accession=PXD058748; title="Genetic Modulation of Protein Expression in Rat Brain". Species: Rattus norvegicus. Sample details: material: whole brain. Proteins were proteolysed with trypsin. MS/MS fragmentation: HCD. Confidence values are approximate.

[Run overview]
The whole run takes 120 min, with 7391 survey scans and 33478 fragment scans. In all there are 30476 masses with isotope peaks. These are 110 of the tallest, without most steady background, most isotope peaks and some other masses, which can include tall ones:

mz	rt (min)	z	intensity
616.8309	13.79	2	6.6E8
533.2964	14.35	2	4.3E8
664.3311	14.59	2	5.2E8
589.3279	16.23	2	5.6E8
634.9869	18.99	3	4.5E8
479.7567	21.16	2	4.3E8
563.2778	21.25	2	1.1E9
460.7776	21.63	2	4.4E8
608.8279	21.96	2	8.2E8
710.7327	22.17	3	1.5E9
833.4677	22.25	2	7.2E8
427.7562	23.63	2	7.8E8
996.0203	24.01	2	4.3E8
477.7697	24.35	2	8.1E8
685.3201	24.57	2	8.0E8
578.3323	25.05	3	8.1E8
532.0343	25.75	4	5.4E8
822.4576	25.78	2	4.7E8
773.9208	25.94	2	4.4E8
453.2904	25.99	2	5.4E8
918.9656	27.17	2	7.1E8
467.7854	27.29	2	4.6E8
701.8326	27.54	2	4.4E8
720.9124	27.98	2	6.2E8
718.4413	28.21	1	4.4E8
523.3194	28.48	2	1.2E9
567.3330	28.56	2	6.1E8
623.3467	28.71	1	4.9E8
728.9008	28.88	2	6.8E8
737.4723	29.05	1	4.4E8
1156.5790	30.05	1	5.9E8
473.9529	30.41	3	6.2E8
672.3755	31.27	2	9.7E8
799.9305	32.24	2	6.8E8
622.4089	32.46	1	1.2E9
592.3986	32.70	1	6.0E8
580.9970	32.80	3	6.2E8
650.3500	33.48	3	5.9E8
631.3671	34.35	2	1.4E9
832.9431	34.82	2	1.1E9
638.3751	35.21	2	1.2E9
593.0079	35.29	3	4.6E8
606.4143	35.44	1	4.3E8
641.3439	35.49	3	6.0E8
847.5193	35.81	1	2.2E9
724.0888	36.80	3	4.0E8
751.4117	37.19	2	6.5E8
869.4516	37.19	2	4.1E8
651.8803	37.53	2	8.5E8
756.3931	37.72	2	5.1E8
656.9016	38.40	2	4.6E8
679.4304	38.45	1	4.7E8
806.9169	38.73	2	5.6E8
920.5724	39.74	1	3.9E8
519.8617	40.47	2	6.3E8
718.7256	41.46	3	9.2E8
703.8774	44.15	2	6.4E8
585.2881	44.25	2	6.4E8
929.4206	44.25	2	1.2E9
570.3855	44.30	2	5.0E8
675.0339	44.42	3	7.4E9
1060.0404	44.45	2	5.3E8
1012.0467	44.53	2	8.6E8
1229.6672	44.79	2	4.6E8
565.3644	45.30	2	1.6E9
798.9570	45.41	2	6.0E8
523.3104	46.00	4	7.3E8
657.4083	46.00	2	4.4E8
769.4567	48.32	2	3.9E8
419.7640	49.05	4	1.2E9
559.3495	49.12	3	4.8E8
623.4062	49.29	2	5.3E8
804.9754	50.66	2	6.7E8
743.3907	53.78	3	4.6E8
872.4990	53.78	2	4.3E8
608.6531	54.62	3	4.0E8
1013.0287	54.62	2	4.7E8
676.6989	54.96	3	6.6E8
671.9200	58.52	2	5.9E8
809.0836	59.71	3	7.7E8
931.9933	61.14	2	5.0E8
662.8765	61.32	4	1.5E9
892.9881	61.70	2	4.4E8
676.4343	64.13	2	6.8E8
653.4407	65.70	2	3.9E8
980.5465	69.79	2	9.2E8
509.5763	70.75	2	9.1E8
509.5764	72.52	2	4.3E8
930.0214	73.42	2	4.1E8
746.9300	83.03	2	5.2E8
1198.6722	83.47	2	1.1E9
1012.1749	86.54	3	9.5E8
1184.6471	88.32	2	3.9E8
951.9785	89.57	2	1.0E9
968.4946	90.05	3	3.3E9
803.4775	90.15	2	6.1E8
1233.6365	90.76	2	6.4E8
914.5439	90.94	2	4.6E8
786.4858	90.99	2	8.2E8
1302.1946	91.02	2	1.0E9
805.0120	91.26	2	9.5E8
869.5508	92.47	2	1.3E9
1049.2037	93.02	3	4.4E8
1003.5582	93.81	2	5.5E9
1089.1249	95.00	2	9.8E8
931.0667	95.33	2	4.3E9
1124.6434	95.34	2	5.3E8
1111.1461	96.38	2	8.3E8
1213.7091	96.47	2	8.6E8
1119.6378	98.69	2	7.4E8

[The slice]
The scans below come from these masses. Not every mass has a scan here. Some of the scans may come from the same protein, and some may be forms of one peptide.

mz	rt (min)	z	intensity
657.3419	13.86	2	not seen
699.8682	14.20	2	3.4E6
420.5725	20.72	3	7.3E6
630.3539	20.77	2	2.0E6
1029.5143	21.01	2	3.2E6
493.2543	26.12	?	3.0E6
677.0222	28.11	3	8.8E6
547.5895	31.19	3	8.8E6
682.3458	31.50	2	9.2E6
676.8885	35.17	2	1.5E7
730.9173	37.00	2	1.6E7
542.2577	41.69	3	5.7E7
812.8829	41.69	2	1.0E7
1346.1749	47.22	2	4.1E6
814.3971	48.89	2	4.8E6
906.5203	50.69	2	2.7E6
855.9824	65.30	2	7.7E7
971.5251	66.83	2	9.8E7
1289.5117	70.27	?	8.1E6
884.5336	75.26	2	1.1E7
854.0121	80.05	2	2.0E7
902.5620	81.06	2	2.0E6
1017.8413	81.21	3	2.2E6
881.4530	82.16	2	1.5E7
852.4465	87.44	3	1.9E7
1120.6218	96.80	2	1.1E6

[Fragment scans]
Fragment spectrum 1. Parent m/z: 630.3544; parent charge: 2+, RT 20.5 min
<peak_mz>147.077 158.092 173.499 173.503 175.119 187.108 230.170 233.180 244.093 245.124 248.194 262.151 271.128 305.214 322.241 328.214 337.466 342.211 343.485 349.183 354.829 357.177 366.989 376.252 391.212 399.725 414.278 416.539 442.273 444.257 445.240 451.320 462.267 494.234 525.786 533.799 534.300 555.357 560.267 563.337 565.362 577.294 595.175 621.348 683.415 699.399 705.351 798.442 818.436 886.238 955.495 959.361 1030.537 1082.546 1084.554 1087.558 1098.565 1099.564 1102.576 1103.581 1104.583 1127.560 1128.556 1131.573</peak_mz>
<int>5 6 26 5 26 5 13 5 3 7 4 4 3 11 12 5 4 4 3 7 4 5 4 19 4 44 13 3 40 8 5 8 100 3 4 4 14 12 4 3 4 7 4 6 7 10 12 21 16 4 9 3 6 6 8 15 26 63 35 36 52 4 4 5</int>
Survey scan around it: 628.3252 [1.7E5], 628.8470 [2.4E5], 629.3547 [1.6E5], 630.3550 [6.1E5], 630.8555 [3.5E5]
Peaks accounted for: 158.092 = y1-NH3, 175.119 = y1, 244.093 = internal-QD, 245.124 = y2-NH3, 262.151 = y2, 305.214 = intact tag, 349.183 = y3, 357.177 = internal-LQD, 391.212 = b4-NH3++, 399.725 = b4++, 414.278 = a1, 442.273 = b1, 444.257 = y4-H2O, 445.240 = y4-NH3, 462.267 = y4, 555.357 = b2, 560.267 = y5-NH3, 577.294 = y5, 621.348 = parent-H2O++, 683.415 = b3, 705.351 = y6, 798.442 = b4, 818.436 = y7
Possible sequences:
#1 [TMTpro]-HLQDLSSR (90%)
#2 [TMTpro]-HIQDLSSR (10%)
Protein: Alpha-2-macroglobulin receptor-associated protein (Lrpap1, Q99068)

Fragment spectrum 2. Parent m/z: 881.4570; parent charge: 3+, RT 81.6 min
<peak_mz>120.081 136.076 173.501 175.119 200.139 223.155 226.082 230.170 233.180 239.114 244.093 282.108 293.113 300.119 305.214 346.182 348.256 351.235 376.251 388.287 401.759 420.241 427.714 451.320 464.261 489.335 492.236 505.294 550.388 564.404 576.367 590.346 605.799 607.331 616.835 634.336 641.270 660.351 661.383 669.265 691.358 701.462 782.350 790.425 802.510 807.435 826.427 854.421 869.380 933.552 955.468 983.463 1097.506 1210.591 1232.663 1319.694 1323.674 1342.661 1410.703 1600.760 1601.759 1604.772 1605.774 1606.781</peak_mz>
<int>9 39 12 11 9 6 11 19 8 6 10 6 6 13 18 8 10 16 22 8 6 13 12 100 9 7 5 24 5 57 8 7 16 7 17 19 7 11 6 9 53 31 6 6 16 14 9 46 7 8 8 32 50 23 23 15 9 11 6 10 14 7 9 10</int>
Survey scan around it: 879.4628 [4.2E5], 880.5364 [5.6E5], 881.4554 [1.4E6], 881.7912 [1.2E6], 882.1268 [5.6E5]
Peaks accounted for: 136.076 = immonium Y, 226.082 = internal-EN-H2O, 239.114 = internal-TH, 244.093 = internal-EN, 282.108 = internal-PSD-H2O, 293.113 = internal-YE, 300.119 = internal-PSD, 305.214 = intact tag, 348.256 = a1, 351.235 = y3++, 376.251 = b1, 401.759 = y4++, 451.320 = y1, 505.294 = b2, 564.404 = y2, 616.835 = y8++, 634.336 = b3, 660.351 = y9++, 669.265 = internal-PSDMTH, 691.358 = b4, 701.462 = y3, 802.510 = y4, 826.427 = a5, 854.421 = b5, 933.552 = y5, 983.463 = b6, 1097.506 = b7, 1210.591 = b8, 1232.663 = y8, 1319.694 = y9, 1323.674 = b9, 1410.703 = b10
Possible sequences:
#1 [TMTpro]-AEEGYENLLSPSDMTHIK[TMTpro] (99%)
Protein: Alpha-2-macroglobulin receptor-associated protein (Lrpap1, Q99068)
Likely also present: [TMTpro]-DFTATDLTEFAAR (2+, m/z 881.45): 175.119 = y1, 464.261 = y4, 807.435 = y7, 955.468 = b6, 1342.661 = y12

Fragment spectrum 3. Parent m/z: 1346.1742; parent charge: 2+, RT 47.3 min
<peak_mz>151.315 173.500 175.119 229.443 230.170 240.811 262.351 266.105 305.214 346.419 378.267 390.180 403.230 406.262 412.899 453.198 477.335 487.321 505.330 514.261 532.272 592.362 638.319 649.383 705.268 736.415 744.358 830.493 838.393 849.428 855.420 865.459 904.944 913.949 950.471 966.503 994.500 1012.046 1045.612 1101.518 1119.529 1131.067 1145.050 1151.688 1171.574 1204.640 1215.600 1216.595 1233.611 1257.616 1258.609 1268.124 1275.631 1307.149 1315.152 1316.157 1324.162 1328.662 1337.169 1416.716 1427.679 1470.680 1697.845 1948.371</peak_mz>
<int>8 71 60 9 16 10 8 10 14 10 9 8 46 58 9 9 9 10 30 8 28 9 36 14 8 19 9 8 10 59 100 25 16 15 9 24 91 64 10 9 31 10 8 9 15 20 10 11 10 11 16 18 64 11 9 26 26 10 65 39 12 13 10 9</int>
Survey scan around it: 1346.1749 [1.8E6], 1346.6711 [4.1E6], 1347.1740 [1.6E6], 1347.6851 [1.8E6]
Peaks accounted for: 175.119 = y1, 305.214 = intact tag, 378.267 = a1, 403.230 = y3, 406.262 = b1, 453.198 = internal-PPEE, 477.335 = a2, 487.321 = b2-H2O, 505.330 = b2, 514.261 = y4-H2O, 532.272 = y4, 592.362 = b3, 638.319 = y10++, 649.383 = b4, 736.415 = b5, 744.358 = y12++, 838.393 = y7-NH3, 849.428 = y14++, 855.420 = y7, 865.459 = b6, 904.944 = y15-H2O++, 913.949 = y15++, 966.503 = a7, 994.500 = b7, 1204.640 = b9, 1257.616 = y10-H2O, 1258.609 = y10-NH3, 1275.631 = y10, 1337.169 = parent-H2O++, 1416.716 = b11, 1470.680 = y12-NH3, 1697.845 = y14
Possible sequences:
#1 [TMTpro]-TVSGSEEPLPDTYRPPEEVER (99%)
Protein: Opalin (Opalin, A0ABK0LHC2)

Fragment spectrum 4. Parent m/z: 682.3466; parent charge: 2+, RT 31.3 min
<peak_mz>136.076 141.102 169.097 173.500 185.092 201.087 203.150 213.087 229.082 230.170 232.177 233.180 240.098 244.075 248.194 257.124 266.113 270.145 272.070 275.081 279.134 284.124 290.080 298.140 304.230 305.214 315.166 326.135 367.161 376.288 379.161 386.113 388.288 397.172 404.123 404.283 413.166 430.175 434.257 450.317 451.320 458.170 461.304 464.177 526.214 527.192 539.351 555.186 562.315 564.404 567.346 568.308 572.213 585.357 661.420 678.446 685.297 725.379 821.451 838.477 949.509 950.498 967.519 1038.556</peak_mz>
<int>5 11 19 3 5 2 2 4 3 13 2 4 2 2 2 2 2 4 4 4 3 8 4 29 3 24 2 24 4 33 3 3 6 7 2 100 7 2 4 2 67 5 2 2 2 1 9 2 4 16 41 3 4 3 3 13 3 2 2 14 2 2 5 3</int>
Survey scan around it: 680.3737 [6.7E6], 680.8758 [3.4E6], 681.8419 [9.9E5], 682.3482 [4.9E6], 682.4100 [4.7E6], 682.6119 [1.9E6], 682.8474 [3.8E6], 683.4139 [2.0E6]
Peaks accounted for: 201.087 = a2, 229.082 = b2, 284.124 = internal-DPA, 298.140 = a3, 305.214 = intact tag, 326.135 = b3, 379.161 = b4-H2O, 386.113 = internal-EC[Carbamidomethyl]N-H2O, 397.172 = b4, 404.123 = internal-EC[Carbamidomethyl]N, 413.166 = internal-DPAE, 451.320 = y1, 458.170 = internal-PAEC[Carbamidomethyl], 526.214 = b5, 564.404 = y2, 568.308 = y7++, 572.213 = internal-PAEC[Carbamidomethyl]N, 661.420 = y3-NH3, 678.446 = y3, 685.297 = internal-PAEC[Carbamidomethyl]NI, 821.451 = y4-NH3, 838.477 = y4, 949.509 = y5-H2O, 950.498 = y5-NH3, 967.519 = y5, 1038.556 = y6
Possible sequences:
#1 [Acetyl]-ADPAEC[Carbamidomethyl]NIK[TMTpro] (99%)
Protein: Kinesin-1 heavy chain (Kif5b, Q2PQA9)

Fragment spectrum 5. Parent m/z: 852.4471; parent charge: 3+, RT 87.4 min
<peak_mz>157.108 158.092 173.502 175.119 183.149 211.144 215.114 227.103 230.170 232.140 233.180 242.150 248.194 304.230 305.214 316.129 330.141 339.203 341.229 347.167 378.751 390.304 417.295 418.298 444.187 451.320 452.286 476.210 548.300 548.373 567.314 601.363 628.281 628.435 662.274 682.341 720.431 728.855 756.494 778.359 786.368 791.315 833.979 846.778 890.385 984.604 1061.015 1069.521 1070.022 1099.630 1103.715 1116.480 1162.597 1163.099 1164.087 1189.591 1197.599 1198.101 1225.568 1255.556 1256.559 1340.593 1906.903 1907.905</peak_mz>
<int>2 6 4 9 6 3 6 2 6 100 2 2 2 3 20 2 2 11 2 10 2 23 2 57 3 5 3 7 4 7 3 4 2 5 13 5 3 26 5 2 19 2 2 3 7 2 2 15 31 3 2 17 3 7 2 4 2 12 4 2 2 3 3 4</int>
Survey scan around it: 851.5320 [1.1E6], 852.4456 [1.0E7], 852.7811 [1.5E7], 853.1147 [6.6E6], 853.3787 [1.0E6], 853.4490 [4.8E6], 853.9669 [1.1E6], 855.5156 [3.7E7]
Peaks accounted for: 157.108 = y1-H2O, 158.092 = y1-NH3, 175.119 = y1, 183.149 = internal-PL-CO, 211.144 = internal-PL, 215.114 = y2-NH3, 227.103 = internal-PE, 232.140 = y2, 242.150 = internal-LQ, 305.214 = intact tag, 330.141 = y3-NH3, 339.203 = internal-PLQ, 341.229 = internal-AIR, 347.167 = y3, 390.304 = a1, 418.298 = b1, 452.286 = internal-PLQL, 476.210 = y4, 567.314 = internal-PLQLD, 628.281 = y11-NH3++, 628.435 = b3, 662.274 = y6, 682.341 = internal-PLQLDD, 720.431 = b10++, 728.855 = y13++, 756.494 = b4, 786.368 = y14++, 791.315 = y7, 846.778 = parent-NH3+++, 890.385 = y8, 984.604 = b6, 1061.015 = y19-NH3++, 1069.521 = y19++, 1070.022 = y19++ isotope, 1099.630 = b7, 1116.480 = y10, 1162.597 = b18++, 1163.099 = b18++ isotope, 1255.556 = y11-NH3, 1256.559 = y11-NH3 isotope
Possible sequences:
#1 [TMTpro]-LPLQLDDAIRPEVEGEEDGR (99%)
Protein: Aspartate--tRNA ligase, cytoplasmic (Dars1, P15178)

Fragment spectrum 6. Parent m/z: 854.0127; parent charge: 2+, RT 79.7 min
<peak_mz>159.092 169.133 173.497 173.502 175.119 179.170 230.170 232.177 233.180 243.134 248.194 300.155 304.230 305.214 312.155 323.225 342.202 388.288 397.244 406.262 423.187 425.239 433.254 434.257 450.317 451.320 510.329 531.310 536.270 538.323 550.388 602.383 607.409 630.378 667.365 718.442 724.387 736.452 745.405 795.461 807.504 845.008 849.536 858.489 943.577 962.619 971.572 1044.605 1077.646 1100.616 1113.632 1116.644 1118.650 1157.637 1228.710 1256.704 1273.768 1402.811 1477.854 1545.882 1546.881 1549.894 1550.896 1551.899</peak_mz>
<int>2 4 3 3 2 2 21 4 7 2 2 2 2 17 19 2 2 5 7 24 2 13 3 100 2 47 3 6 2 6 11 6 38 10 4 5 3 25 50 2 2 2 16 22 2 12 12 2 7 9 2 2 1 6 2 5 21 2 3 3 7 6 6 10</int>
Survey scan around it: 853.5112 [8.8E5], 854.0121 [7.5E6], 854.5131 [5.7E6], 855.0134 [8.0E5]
Peaks accounted for: 243.134 = internal-IE, 300.155 = internal-IEG, 305.214 = intact tag, 312.155 = internal-PVD, 342.202 = internal-DII, 406.262 = a1, 425.239 = internal-PVDI, 434.257 = b1, 451.320 = y1, 531.310 = b2, 538.323 = internal-PVDII, 550.388 = y2, 602.383 = a3, 607.409 = y3, 630.378 = b3, 667.365 = internal-PVDIIE, 718.442 = y4-H2O, 736.452 = y4, 745.405 = b4, 845.008 = parent-H2O++, 849.536 = y5, 858.489 = b5, 943.577 = a6, 962.619 = y6, 971.572 = b6, 1077.646 = y7, 1100.616 = b7, 1157.637 = b8, 1228.710 = a9, 1256.704 = b9, 1273.768 = y9
Possible sequences:
#1 [TMTpro]-EPVDIIEGVK[TMTpro] (99%)
Protein: Succinate--CoA ligase [ADP-forming] subunit beta, mitochondrial (Sucla2, A0A8I6A1U8)

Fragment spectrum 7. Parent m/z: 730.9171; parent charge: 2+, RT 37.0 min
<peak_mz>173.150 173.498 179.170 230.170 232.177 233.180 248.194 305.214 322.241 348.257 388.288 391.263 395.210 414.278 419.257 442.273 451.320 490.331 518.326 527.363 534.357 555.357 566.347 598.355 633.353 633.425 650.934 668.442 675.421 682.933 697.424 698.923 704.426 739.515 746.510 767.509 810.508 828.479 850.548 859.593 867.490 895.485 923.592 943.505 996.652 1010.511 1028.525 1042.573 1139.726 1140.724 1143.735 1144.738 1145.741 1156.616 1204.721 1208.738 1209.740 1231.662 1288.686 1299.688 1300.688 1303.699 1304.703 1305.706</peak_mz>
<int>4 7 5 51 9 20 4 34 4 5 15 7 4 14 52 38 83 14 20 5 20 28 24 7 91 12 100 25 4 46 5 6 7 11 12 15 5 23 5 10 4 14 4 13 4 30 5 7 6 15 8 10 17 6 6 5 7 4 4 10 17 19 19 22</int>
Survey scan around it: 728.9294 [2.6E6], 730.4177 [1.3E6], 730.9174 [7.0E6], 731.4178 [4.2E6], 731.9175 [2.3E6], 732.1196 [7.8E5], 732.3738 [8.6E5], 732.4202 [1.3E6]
Peaks accounted for: 305.214 = intact tag, 391.263 = a1, 419.257 = b1, 451.320 = y1, 490.331 = a2, 518.326 = b2, 566.347 = y2, 633.353 = b3, 828.479 = y4, 867.490 = a5, 895.485 = b5, 943.505 = y5, 1010.511 = b6, 1042.573 = y6
Possible sequences:
#1 [TMTpro]-NVDVYDK[TMTpro] (95%)
Protein: Eukaryotic translation initiation factor 4 gamma 2 (Eif4g2, A0ABZ3NNC4)

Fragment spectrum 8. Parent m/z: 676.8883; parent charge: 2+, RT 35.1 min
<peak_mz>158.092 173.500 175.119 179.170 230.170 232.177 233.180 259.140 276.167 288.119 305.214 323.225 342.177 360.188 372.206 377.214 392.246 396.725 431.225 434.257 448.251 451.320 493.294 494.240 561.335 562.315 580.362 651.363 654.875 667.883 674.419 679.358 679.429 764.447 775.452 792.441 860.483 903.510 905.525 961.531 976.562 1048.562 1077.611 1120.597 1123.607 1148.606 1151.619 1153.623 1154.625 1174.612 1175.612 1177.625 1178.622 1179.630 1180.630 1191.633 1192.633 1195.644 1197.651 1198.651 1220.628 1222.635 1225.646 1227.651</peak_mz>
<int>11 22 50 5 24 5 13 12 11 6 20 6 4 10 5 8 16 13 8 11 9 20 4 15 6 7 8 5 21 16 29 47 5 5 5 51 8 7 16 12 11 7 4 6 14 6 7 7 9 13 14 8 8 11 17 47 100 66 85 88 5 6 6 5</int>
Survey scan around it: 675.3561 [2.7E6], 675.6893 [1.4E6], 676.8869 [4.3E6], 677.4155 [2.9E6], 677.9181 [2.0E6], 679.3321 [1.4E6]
Peaks accounted for: 158.092 = y1-NH3, 175.119 = y1, 259.140 = y2-NH3, 276.167 = y2, 288.119 = internal-TGE, 305.214 = intact tag, 360.188 = y3-NH3, 377.214 = y3, 392.246 = b1, 431.225 = y4-NH3, 448.251 = y4, 493.294 = b2, 561.335 = y5, 651.363 = a4, 667.883 = parent-H2O++, 674.419 = y6, 679.358 = b4, 764.447 = a5, 792.441 = b5, 860.483 = y8, 905.525 = b6, 961.531 = y9, 976.562 = b7, 1077.611 = b8
Possible sequences:
#1 [TMTpro]-STGELLATTR (99%)
Protein: Evolutionarily conserved signaling intermediate in Toll pathway, mitochondrial (Ecsit, Q5XIC2)

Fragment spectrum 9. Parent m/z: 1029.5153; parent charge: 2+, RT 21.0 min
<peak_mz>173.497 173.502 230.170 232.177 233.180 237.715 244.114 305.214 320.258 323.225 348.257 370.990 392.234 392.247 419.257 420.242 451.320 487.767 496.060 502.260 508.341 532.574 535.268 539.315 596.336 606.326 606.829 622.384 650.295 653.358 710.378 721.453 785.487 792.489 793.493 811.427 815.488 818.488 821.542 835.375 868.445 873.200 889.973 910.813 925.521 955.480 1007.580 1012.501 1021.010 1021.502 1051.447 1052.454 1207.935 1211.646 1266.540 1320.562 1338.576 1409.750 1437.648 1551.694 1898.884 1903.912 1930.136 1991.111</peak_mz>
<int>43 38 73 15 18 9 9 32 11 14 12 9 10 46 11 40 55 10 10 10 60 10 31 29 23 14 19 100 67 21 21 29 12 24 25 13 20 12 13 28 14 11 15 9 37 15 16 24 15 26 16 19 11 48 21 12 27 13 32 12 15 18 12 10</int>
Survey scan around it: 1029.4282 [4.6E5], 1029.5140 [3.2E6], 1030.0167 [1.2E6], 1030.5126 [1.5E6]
Peaks accounted for: 305.214 = intact tag, 392.247 = a1, 420.242 = b1, 451.320 = y1, 508.341 = y2, 535.268 = b2, 622.384 = y3, 650.295 = b3, 721.453 = y4, 792.489 = y5, 835.375 = b5, 1007.580 = y7, 1021.010 = parent-NH3++, 1021.502 = parent-NH3++ isotope, 1051.447 = b7, 1052.454 = b7 isotope, 1266.540 = b9, 1320.562 = b10-NH3
Possible sequences:
#1 [TMTpro]-DDDGQSESQAVNGK[TMTpro] (99%)
Protein: Chromogranin-A (Chga, P10354)

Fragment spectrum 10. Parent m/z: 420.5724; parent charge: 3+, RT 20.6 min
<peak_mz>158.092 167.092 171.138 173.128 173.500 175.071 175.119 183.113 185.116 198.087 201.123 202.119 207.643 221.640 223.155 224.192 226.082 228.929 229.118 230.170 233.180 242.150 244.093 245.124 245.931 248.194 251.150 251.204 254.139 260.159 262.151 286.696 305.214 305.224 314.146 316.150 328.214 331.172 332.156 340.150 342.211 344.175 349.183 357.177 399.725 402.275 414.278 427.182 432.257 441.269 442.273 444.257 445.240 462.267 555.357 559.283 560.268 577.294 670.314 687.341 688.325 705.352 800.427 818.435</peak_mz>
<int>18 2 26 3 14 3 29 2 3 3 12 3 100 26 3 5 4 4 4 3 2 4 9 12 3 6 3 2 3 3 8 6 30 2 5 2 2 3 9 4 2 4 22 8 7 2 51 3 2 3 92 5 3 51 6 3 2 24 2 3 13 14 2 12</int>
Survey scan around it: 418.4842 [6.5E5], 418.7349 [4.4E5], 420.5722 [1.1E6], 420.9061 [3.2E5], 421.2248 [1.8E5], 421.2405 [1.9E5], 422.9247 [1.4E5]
Same neutral mass as scan 1, at another charge and at about the same time. Shared peaks include scan 1's b4++, y1, y2, y3, y4, y5, y6 and y7.
Peaks accounted for: 158.092 = y1-NH3, 173.128 = internal-LS-CO, 175.071 = internal-SS, 175.119 = y1, 183.113 = internal-LS-H2O, 201.123 = internal-LS, 221.640 = b1++, 229.118 = internal-DL, 242.150 = internal-LQ, 244.093 = internal-QD, 245.124 = y2-NH3, 262.151 = y2, 305.214 = intact tag, 316.150 = internal-DLS, 331.172 = y3-H2O, 332.156 = y3-NH3, 342.211 = b3++, 344.175 = y6-H2O++, 349.183 = y3, 357.177 = internal-LQD, 399.725 = b4++, 414.278 = a1, 442.273 = b1, 444.257 = y4-H2O, 445.240 = y4-NH3, 462.267 = y4, 555.357 = b2, 559.283 = y5-H2O, 560.268 = y5-NH3, 577.294 = y5, 687.341 = y6-H2O, 688.325 = y6-NH3, 705.352 = y6, 800.427 = y7-H2O, 818.435 = y7
Possible sequences:
#1 [TMTpro]-HLQDLSSR (90%)
#2 [TMTpro]-HIQDLSSR (10%)
Protein: Alpha-2-macroglobulin receptor-associated protein (Lrpap1, Q99068)

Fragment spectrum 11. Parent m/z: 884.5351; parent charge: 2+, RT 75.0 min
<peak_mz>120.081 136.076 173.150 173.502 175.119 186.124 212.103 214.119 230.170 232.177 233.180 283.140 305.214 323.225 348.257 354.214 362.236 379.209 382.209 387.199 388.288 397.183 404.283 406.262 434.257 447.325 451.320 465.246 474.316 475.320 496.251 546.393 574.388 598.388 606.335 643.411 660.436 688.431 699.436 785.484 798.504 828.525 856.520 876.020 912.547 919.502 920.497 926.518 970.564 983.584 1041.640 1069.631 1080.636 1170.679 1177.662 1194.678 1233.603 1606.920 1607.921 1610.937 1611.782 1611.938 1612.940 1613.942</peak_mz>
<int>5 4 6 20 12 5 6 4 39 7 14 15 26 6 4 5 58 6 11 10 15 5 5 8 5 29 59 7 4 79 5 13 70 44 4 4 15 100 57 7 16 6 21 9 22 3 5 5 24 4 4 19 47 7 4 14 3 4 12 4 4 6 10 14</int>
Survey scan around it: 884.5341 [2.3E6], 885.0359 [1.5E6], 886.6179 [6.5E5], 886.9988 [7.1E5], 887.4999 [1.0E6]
Peaks accounted for: 120.081 = immonium F, 186.124 = internal-VN-CO, 212.103 = internal-NP, 214.119 = internal-VN, 283.140 = internal-NPA, 305.214 = intact tag, 362.236 = b1, 382.209 = internal-VNPA, 397.183 = internal-NPAN, 447.325 = a2, 451.320 = y1, 475.320 = b2, 546.393 = a3, 574.388 = b3, 598.388 = y2, 660.436 = a4, 688.431 = b4, 699.436 = y3, 785.484 = b5, 798.504 = y4, 828.525 = a6, 856.520 = b6, 876.020 = parent-NH3++, 912.547 = y5, 970.564 = b7, 983.584 = y6, 1041.640 = a8, 1069.631 = b8, 1080.636 = y7, 1170.679 = b9, 1177.662 = y8-NH3, 1194.678 = y8
Possible sequences:
#1 [TMTpro]-GLVNPANVTFK[TMTpro] (99%)
Protein: Acyl-protein thioesterase 1 (Lypla1, P70470)

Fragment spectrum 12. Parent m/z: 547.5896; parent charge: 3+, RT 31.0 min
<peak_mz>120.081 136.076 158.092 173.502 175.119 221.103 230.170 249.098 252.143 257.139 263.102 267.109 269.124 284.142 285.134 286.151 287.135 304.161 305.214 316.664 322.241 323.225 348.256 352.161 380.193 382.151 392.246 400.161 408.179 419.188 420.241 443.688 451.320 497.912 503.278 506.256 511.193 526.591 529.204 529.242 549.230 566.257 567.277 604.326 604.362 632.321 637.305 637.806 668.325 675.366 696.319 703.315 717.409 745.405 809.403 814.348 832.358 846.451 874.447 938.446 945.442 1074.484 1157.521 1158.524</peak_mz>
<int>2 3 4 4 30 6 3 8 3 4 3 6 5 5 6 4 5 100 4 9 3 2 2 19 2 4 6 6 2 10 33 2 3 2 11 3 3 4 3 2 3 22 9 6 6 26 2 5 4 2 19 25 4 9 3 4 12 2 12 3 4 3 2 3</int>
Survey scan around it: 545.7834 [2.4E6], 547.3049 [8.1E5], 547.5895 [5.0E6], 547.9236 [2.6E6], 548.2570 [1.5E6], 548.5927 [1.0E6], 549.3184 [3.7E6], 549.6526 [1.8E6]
Peaks accounted for: 120.081 = immonium F, 158.092 = y1-NH3, 175.119 = y1, 249.098 = internal-EH-H2O, 257.139 = internal-HF-CO, 263.102 = internal-FD, 267.109 = internal-EH, 285.134 = internal-HF, 286.151 = y2-H2O, 287.135 = y2-NH3, 304.161 = y2, 305.214 = intact tag, 352.161 = y5++, 380.193 = internal-LEH, 392.246 = a1, 400.161 = internal-HFD, 419.188 = y3, 420.241 = b1, 503.278 = b2-CH4SO, 529.204 = internal-EHFD, 549.230 = y4-NH3, 566.257 = y4, 567.277 = b2, 632.321 = b3-CH4SO, 668.325 = a3, 696.319 = b3, 703.315 = y5, 745.405 = b4-CH4SO, 809.403 = b4, 814.348 = y6-H2O, 832.358 = y6, 874.447 = b5-CH4SO, 938.446 = b5, 945.442 = y7, 1074.484 = y8, 1157.521 = y9-CH4SO, 1158.524 = y9-CH4SO isotope
Possible sequences:
#1 [TMTpro]-DM[Oxidation]ELEHFDER (99%)
Protein: Serine/threonine-protein kinase DCLK1 (Dclk1, A0A8I5ZWQ8)

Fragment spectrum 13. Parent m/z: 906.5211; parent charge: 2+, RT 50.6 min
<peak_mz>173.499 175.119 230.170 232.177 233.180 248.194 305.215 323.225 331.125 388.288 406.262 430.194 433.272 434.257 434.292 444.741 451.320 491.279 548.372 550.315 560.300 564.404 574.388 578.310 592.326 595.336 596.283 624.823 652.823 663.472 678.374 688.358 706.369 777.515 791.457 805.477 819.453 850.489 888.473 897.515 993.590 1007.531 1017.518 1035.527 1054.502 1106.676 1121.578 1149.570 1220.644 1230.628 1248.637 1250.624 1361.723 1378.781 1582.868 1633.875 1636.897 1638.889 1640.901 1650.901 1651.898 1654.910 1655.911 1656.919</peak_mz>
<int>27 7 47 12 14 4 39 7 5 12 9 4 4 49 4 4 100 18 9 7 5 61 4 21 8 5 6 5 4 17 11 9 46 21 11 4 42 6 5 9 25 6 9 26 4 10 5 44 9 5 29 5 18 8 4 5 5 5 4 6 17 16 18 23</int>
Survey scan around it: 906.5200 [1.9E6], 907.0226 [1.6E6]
Peaks accounted for: 305.215 = intact tag, 331.125 = internal-SEN, 406.262 = a1, 430.194 = internal-SENV, 434.257 = b1, 434.292 = y1-NH3, 451.320 = y1, 491.279 = b2, 550.315 = a3, 560.300 = b3-H2O, 564.404 = y2, 578.310 = b3, 663.472 = y3, 678.374 = a4, 688.358 = b4-H2O, 706.369 = b4, 777.515 = y4, 791.457 = a5, 819.453 = b5, 888.473 = b6-H2O, 897.515 = parent-H2O++, 993.590 = y6, 1007.531 = a7, 1017.518 = b7-H2O, 1035.527 = b7, 1106.676 = y7, 1121.578 = a8, 1149.570 = b8, 1220.644 = a9, 1230.628 = b9-H2O, 1248.637 = b9, 1361.723 = b10, 1378.781 = y10
Possible sequences:
#1 [TMTpro]-EGSQLSENVLK[TMTpro] (99%)
Protein: Nuclear receptor coactivator 7 (Ncoa7, F1LWN1)

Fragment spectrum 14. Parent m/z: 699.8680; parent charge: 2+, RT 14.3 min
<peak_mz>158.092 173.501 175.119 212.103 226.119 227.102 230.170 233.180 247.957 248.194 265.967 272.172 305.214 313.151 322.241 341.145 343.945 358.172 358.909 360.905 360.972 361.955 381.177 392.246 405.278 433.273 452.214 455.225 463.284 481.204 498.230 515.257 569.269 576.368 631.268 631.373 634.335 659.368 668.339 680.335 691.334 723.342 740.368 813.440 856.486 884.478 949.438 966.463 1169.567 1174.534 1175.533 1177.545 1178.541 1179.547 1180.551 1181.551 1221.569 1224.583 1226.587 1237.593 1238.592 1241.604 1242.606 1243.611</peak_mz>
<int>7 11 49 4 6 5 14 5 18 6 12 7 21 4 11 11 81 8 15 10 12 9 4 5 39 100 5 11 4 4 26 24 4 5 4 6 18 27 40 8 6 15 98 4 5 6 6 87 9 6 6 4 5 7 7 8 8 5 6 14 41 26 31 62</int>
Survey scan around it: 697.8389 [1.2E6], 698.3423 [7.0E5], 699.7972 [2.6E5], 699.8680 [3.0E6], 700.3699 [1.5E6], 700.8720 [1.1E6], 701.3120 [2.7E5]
Peaks accounted for: 158.092 = y1-NH3, 175.119 = y1, 212.103 = internal-PGG, 226.119 = internal-PGA, 227.102 = internal-PE, 305.214 = intact tag, 341.145 = internal-PGGE, 381.177 = internal-PEPG, 405.278 = a1, 433.273 = b1, 452.214 = internal-PEPGA, 498.230 = y5-NH3, 515.257 = y5, 569.269 = y6-NH3, 631.373 = a3, 659.368 = b3, 723.342 = y8-NH3, 740.368 = y8, 813.440 = b5, 856.486 = a6, 884.478 = b6, 949.438 = y10-NH3, 966.463 = y10
Possible sequences:
#1 [TMTpro]-QPEPGAPGGER (99%)
Protein: Proton myo-inositol cotransporter (Slc2a13, Q921A2)

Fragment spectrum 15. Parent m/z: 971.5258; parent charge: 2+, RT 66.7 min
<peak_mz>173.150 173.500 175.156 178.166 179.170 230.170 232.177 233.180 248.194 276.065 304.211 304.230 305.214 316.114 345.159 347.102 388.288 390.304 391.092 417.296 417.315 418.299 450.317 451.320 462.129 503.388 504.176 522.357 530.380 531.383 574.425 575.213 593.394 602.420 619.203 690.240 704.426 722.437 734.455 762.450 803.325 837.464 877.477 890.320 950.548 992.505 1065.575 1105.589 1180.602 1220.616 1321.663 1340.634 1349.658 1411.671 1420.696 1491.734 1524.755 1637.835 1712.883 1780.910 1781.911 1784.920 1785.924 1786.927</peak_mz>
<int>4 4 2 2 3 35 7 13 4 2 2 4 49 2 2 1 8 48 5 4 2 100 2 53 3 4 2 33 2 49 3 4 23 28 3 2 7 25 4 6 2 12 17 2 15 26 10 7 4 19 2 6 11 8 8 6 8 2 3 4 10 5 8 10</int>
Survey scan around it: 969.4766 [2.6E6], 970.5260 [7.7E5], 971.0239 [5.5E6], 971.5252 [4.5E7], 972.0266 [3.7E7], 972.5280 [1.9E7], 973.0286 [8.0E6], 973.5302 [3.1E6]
Peaks accounted for: 276.065 = internal-C[Carbamidomethyl]D, 305.214 = intact tag, 316.114 = internal-DEA, 345.159 = internal-LAC[Carbamidomethyl], 347.102 = internal-AC[Carbamidomethyl]D, 390.304 = a1, 391.092 = internal-C[Carbamidomethyl]DD, 418.299 = b1, 451.320 = y1, 462.129 = internal-AC[Carbamidomethyl]DD, 503.388 = a2, 504.176 = internal-C[Carbamidomethyl]DDL, 522.357 = y2, 531.383 = b2, 574.425 = a3, 593.394 = y3, 602.420 = b3, 704.426 = y4-H2O, 722.437 = y4, 734.455 = a4, 762.450 = b4, 837.464 = y5, 877.477 = b5, 950.548 = y6, 992.505 = b6, 1065.575 = y7, 1105.589 = b7, 1180.602 = y8, 1220.616 = b8, 1321.663 = a9, 1340.634 = y9, 1349.658 = b9, 1411.671 = y10, 1420.696 = b10, 1491.734 = b11, 1524.755 = y11
Possible sequences:
#1 [TMTpro]-ILAC[Carbamidomethyl]DDLDEAAK[TMTpro] (99%)
Protein: Succinate--CoA ligase [ADP-forming] subunit beta, mitochondrial (Sucla2, A0A8I6A1U8)

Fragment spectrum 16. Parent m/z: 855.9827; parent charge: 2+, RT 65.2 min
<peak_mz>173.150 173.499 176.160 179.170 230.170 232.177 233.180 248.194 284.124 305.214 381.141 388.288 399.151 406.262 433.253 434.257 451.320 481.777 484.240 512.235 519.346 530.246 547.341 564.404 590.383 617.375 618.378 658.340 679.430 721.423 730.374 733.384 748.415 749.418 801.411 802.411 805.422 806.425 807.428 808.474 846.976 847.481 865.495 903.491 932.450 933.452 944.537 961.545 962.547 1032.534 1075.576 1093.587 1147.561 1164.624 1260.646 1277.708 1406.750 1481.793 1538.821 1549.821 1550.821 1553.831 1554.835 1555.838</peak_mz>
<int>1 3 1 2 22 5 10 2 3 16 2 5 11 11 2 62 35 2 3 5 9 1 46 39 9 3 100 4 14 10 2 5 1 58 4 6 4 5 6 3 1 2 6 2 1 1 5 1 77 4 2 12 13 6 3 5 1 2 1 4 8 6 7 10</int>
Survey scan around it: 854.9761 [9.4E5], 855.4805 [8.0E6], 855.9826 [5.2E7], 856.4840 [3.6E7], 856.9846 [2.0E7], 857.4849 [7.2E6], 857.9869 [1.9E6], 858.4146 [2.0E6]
Peaks accounted for: 284.124 = internal-PGE, 305.214 = intact tag, 399.151 = internal-PGED, 406.262 = a1, 433.253 = y5++, 434.257 = b1, 451.320 = y1, 481.777 = y6++, 512.235 = internal-PGEDL, 519.346 = a2, 547.341 = b2, 564.404 = y2, 590.383 = a3, 618.378 = b3, 679.430 = y3, 721.423 = a4, 749.418 = b4, 808.474 = y4, 846.976 = parent-H2O++, 847.481 = parent-H2O++ isotope, 865.495 = y5, 903.491 = b6, 944.537 = y6-H2O, 962.547 = y6, 1032.534 = b7, 1075.576 = y7-H2O, 1093.587 = y7, 1147.561 = b8, 1164.624 = y8, 1260.646 = b9, 1277.708 = y9
Possible sequences:
#1 [TMTpro]-ELAMPGEDLK[TMTpro] (99%)
Protein: Elongation factor Tu, mitochondrial (Tufm, P85834)

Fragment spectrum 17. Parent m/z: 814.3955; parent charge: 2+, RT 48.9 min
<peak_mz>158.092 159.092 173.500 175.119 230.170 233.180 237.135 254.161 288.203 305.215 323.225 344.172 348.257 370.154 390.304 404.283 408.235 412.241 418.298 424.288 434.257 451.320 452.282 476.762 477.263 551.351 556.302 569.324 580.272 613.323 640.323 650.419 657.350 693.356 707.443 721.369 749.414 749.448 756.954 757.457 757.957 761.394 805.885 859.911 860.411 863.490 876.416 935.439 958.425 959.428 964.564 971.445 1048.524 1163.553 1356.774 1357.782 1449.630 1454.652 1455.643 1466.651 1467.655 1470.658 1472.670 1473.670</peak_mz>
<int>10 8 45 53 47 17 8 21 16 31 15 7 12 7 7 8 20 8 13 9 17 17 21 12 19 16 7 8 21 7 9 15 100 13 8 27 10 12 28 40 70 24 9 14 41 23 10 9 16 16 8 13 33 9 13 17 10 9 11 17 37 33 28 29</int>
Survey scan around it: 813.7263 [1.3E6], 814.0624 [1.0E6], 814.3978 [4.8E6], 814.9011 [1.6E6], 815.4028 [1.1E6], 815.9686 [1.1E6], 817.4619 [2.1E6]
Peaks accounted for: 158.092 = y1-NH3, 175.119 = y1, 288.203 = y2, 305.215 = intact tag, 370.154 = internal-TMH, 408.235 = y3-NH3, 556.302 = y4, 580.272 = b2, 640.323 = y5-NH3, 657.350 = y5, 693.356 = b3, 805.885 = parent-NH3++, 935.439 = y7, 971.445 = b5, 1048.524 = y8, 1163.553 = y9
Possible sequences:
#1 [TMTpro]-C[Carbamidomethyl]DIYDTMHLR (99%)
Protein: NADH dehydrogenase [ubiquinone] 1 alpha subcomplex subunit 9, mitochondrial (Ndufa9, Q5BK63)

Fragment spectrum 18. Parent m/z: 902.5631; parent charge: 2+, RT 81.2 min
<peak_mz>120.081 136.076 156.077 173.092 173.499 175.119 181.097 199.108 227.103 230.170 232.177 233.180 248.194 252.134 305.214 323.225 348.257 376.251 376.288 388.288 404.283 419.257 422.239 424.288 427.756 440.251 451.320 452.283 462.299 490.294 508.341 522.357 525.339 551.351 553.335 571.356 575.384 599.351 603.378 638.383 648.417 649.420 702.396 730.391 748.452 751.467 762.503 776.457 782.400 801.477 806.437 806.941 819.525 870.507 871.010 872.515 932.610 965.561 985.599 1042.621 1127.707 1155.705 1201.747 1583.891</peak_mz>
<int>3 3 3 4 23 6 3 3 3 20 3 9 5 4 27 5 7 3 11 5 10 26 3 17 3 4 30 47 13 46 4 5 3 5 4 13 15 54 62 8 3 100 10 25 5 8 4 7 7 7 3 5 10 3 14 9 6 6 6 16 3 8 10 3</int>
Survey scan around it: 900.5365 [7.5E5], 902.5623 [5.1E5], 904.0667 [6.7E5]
Peaks accounted for: 173.092 = internal-TA, 181.097 = internal-PT-H2O, 199.108 = internal-PT, 305.214 = intact tag, 419.257 = b1, 440.251 = internal-PTALG, 451.320 = y1, 462.299 = a2, 490.294 = b2, 553.335 = internal-PTALGI, 575.384 = a3, 603.378 = b3, 649.420 = y3, 762.503 = y4, 801.477 = b5, 819.525 = y5, 872.515 = b6, 932.610 = y6, 985.599 = b7, 1042.621 = b8, 1127.707 = a9, 1155.705 = b9, 1201.747 = y9
Possible sequences:
#1 [TMTpro]-NALPTALGIPTK[TMTpro] (99%)
Protein: VPS9 domain containing 1 (Vps9d1, A0A8J8XTW6)

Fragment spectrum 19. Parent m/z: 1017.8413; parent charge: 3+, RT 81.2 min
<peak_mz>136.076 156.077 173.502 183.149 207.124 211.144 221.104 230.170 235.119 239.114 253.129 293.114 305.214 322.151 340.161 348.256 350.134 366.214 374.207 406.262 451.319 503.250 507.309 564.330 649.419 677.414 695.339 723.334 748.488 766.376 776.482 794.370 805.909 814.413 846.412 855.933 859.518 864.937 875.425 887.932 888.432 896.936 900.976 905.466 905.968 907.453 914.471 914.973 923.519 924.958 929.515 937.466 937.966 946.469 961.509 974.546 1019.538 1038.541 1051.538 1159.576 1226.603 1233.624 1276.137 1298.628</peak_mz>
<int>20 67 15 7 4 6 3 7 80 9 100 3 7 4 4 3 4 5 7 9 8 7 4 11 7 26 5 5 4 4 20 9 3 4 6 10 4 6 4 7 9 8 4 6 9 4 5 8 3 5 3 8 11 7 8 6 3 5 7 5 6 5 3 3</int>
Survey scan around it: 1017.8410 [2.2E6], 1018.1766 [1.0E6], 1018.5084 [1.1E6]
Peaks accounted for: -
Possible sequences: unidentified

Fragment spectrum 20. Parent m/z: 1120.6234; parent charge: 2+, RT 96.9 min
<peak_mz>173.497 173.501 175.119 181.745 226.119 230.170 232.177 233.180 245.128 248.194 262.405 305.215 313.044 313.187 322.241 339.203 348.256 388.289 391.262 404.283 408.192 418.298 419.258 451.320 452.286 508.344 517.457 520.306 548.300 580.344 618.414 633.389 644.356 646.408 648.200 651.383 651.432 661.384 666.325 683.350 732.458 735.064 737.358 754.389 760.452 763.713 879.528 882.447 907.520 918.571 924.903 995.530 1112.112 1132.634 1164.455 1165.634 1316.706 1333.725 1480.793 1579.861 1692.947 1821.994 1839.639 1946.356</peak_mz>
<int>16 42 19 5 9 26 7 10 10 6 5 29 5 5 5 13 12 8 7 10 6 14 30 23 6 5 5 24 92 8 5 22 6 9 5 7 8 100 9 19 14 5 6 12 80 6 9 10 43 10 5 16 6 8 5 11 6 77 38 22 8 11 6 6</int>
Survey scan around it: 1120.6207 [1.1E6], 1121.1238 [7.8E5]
Peaks accounted for: 175.119 = y1, 226.119 = internal-PAG, 245.128 = internal-FP, 305.215 = intact tag, 313.187 = internal-LQA, 339.203 = internal-PAGI, 391.262 = a1, 408.192 = internal-PFY, 419.258 = b1, 452.286 = internal-PAGIL, 520.306 = a2, 548.300 = b2, 580.344 = internal-PAGILQ, 633.389 = a3, 644.356 = b3-NH3, 661.384 = b3, 666.325 = y5-NH3, 683.350 = y5, 732.458 = a4, 737.358 = y6-NH3, 754.389 = y6, 760.452 = b4, 879.528 = a5, 882.447 = y7, 907.520 = b5, 995.530 = y8, 1112.112 = parent-NH3++, 1132.634 = b8, 1165.634 = y10, 1316.706 = y12-NH3, 1333.725 = y12, 1480.793 = y13, 1579.861 = y14, 1692.947 = y15, 1821.994 = y16
Possible sequences:
#1 [TMTpro]-NEIVFPAGILQAPFYTR (99%)
Protein: Endothelin-converting enzyme 1 (Ece1, P42893)

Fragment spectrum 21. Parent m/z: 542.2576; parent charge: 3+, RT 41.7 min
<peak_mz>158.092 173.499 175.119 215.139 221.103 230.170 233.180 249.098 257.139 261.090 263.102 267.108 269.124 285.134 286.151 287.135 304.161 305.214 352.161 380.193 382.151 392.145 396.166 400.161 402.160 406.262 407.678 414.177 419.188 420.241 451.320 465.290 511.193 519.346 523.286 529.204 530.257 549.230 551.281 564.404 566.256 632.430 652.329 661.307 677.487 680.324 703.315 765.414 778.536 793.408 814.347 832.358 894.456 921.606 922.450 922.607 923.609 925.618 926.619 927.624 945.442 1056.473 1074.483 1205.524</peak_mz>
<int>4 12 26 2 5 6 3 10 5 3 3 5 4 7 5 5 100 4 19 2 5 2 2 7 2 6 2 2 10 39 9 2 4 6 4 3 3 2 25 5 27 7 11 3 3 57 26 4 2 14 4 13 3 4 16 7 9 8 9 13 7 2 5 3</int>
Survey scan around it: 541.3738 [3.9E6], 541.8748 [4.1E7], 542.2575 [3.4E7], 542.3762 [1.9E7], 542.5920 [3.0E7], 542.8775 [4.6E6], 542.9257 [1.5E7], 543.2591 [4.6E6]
Relative to scan 12, this peptide measures about 16.00 Da lighter. Recurring here: scan 12's y2, y3, y4, y5, y5++, y6, y7 and y8. Shifted by that mass: that scan's b2 to 551.281, b3 to 680.324, b4 to 793.408, b5 to 922.450.
Peaks accounted for: 158.092 = y1-NH3, 175.119 = y1, 249.098 = internal-EH-H2O, 257.139 = internal-HF-CO, 261.090 = internal-ME, 263.102 = internal-FD, 267.108 = internal-EH, 285.134 = internal-HF, 286.151 = y2-H2O, 287.135 = y2-NH3, 304.161 = y2, 305.214 = intact tag, 352.161 = y5++, 380.193 = internal-LEH, 392.145 = internal-FDE, 396.166 = internal-EHF-H2O, 400.161 = internal-HFD, 402.160 = y3-NH3, 407.678 = y6-H2O++, 414.177 = internal-EHF, 419.188 = y3, 420.241 = b1, 523.286 = a2, 529.204 = internal-EHFD, 530.257 = b6++, 549.230 = y4-NH3, 551.281 = b2, 566.256 = y4, 652.329 = a3, 661.307 = b8++, 680.324 = b3, 703.315 = y5, 765.414 = a4, 793.408 = b4, 814.347 = y6-H2O, 832.358 = y6, 894.456 = a5, 922.450 = b5, 945.442 = y7, 1056.473 = y8-H2O, 1074.483 = y8, 1205.524 = y9
Possible sequences:
#1 [TMTpro]-DMELEHFDER (99%)
Protein: Serine/threonine-protein kinase DCLK1 (Dclk1, A0A8I5ZWQ8)

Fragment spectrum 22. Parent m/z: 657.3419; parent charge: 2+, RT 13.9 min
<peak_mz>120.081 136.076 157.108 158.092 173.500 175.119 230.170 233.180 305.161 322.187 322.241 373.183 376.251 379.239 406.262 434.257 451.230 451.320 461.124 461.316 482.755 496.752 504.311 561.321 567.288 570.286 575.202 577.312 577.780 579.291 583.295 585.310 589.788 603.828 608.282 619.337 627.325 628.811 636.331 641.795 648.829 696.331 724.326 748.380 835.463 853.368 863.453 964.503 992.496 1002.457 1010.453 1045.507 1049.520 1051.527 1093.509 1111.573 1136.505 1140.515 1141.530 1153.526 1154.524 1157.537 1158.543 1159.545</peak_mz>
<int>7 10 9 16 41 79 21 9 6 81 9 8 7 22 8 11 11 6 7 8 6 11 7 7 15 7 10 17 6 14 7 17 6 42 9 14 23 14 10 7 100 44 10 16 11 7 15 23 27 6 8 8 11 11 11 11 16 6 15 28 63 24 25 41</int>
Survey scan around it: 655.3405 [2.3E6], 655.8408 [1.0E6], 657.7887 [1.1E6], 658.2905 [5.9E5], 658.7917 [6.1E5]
Peaks accounted for: 120.081 = immonium F, 157.108 = y1-H2O, 158.092 = y1-NH3, 175.119 = y1, 305.161 = y2-NH3, 322.187 = y2, 451.230 = y3, 461.316 = b1, 496.752 = b6++, 570.286 = b7++, 648.829 = parent-NH3++, 724.326 = y6, 835.463 = a5, 853.368 = y7, 863.453 = b5, 964.503 = a6, 992.496 = b6
Possible sequences:
#1 [TMTpro]-RESGEEFR (95%)
Protein: Alpha-2-macroglobulin receptor-associated protein (Lrpap1, Q99068)
Likely also present: [TMTpro]-AQDEYTQR (2+, m/z 657.83): 504.311 = b2, 567.288 = y4, 619.337 = b3, 696.331 = y5, 748.380 = b4

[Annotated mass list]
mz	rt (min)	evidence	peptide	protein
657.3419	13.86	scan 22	[TMTpro]-RESGEEFR	Lrpap1
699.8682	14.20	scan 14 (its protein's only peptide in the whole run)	[TMTpro]-QPEPGAPGGER	Slc2a13 (rests on one peptide)
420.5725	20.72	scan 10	[TMTpro]-HLQDLSSR	Lrpap1
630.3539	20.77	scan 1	[TMTpro]-HLQDLSSR	Lrpap1
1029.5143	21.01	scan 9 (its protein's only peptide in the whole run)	[TMTpro]-DDDGQSESQAVNGK[TMTpro]	Chga (rests on one peptide)
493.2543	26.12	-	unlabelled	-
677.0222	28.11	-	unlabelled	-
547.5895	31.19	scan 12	[TMTpro]-DM[Oxidation]ELEHFDER	Dclk1
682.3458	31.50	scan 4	[Acetyl]-ADPAEC[Carbamidomethyl]NIK[TMTpro]	Kif5b
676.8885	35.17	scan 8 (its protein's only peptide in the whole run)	[TMTpro]-STGELLATTR	Ecsit (rests on one peptide)
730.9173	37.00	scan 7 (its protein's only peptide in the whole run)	[TMTpro]-NVDVYDK[TMTpro]	Eif4g2 (rests on one peptide)
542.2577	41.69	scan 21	[TMTpro]-DMELEHFDER	Dclk1
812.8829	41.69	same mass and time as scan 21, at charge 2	[TMTpro]-DMELEHFDER	Dclk1
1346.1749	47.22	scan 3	[TMTpro]-TVSGSEEPLPDTYRPPEEVER	Opalin
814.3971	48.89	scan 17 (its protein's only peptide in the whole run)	[TMTpro]-C[Carbamidomethyl]DIYDTMHLR	Ndufa9 (rests on one peptide)
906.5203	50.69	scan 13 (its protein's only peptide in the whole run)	[TMTpro]-EGSQLSENVLK[TMTpro]	Ncoa7 (rests on one peptide)
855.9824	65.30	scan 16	[TMTpro]-ELAMPGEDLK[TMTpro]	Tufm
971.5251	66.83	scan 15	[TMTpro]-ILAC[Carbamidomethyl]DDLDEAAK[TMTpro]	Sucla2
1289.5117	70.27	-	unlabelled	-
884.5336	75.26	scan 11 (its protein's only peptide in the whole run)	[TMTpro]-GLVNPANVTFK[TMTpro]	Lypla1 (rests on one peptide)
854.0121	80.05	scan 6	[TMTpro]-EPVDIIEGVK[TMTpro]	Sucla2
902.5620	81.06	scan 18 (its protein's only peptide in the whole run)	[TMTpro]-NALPTALGIPTK[TMTpro]	Vps9d1 (rests on one peptide)
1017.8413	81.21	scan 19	unlabelled	-
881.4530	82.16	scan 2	[TMTpro]-AEEGYENLLSPSDMTHIK[TMTpro]	Lrpap1
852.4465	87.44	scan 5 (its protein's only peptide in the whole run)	[TMTpro]-LPLQLDDAIRPEVEGEEDGR	Dars1 (rests on one peptide)
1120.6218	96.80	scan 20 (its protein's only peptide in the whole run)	[TMTpro]-NEIVFPAGILQAPFYTR	Ece1 (rests on one peptide)

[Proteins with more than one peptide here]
- Scans 1, 2, 10 and 22: 3 peptides of Alpha-2-macroglobulin receptor-associated protein (Lrpap1, Q99068). These scans cover residues 51-58, 199-216 and 344-351 of its 360 residues.
- Scans 6 and 15: 2 peptides of Succinate--CoA ligase [ADP-forming] subunit beta, mitochondrial (Sucla2, A0A8I6A1U8). These scans cover residues 208-217 and 415-426 of its 451 residues.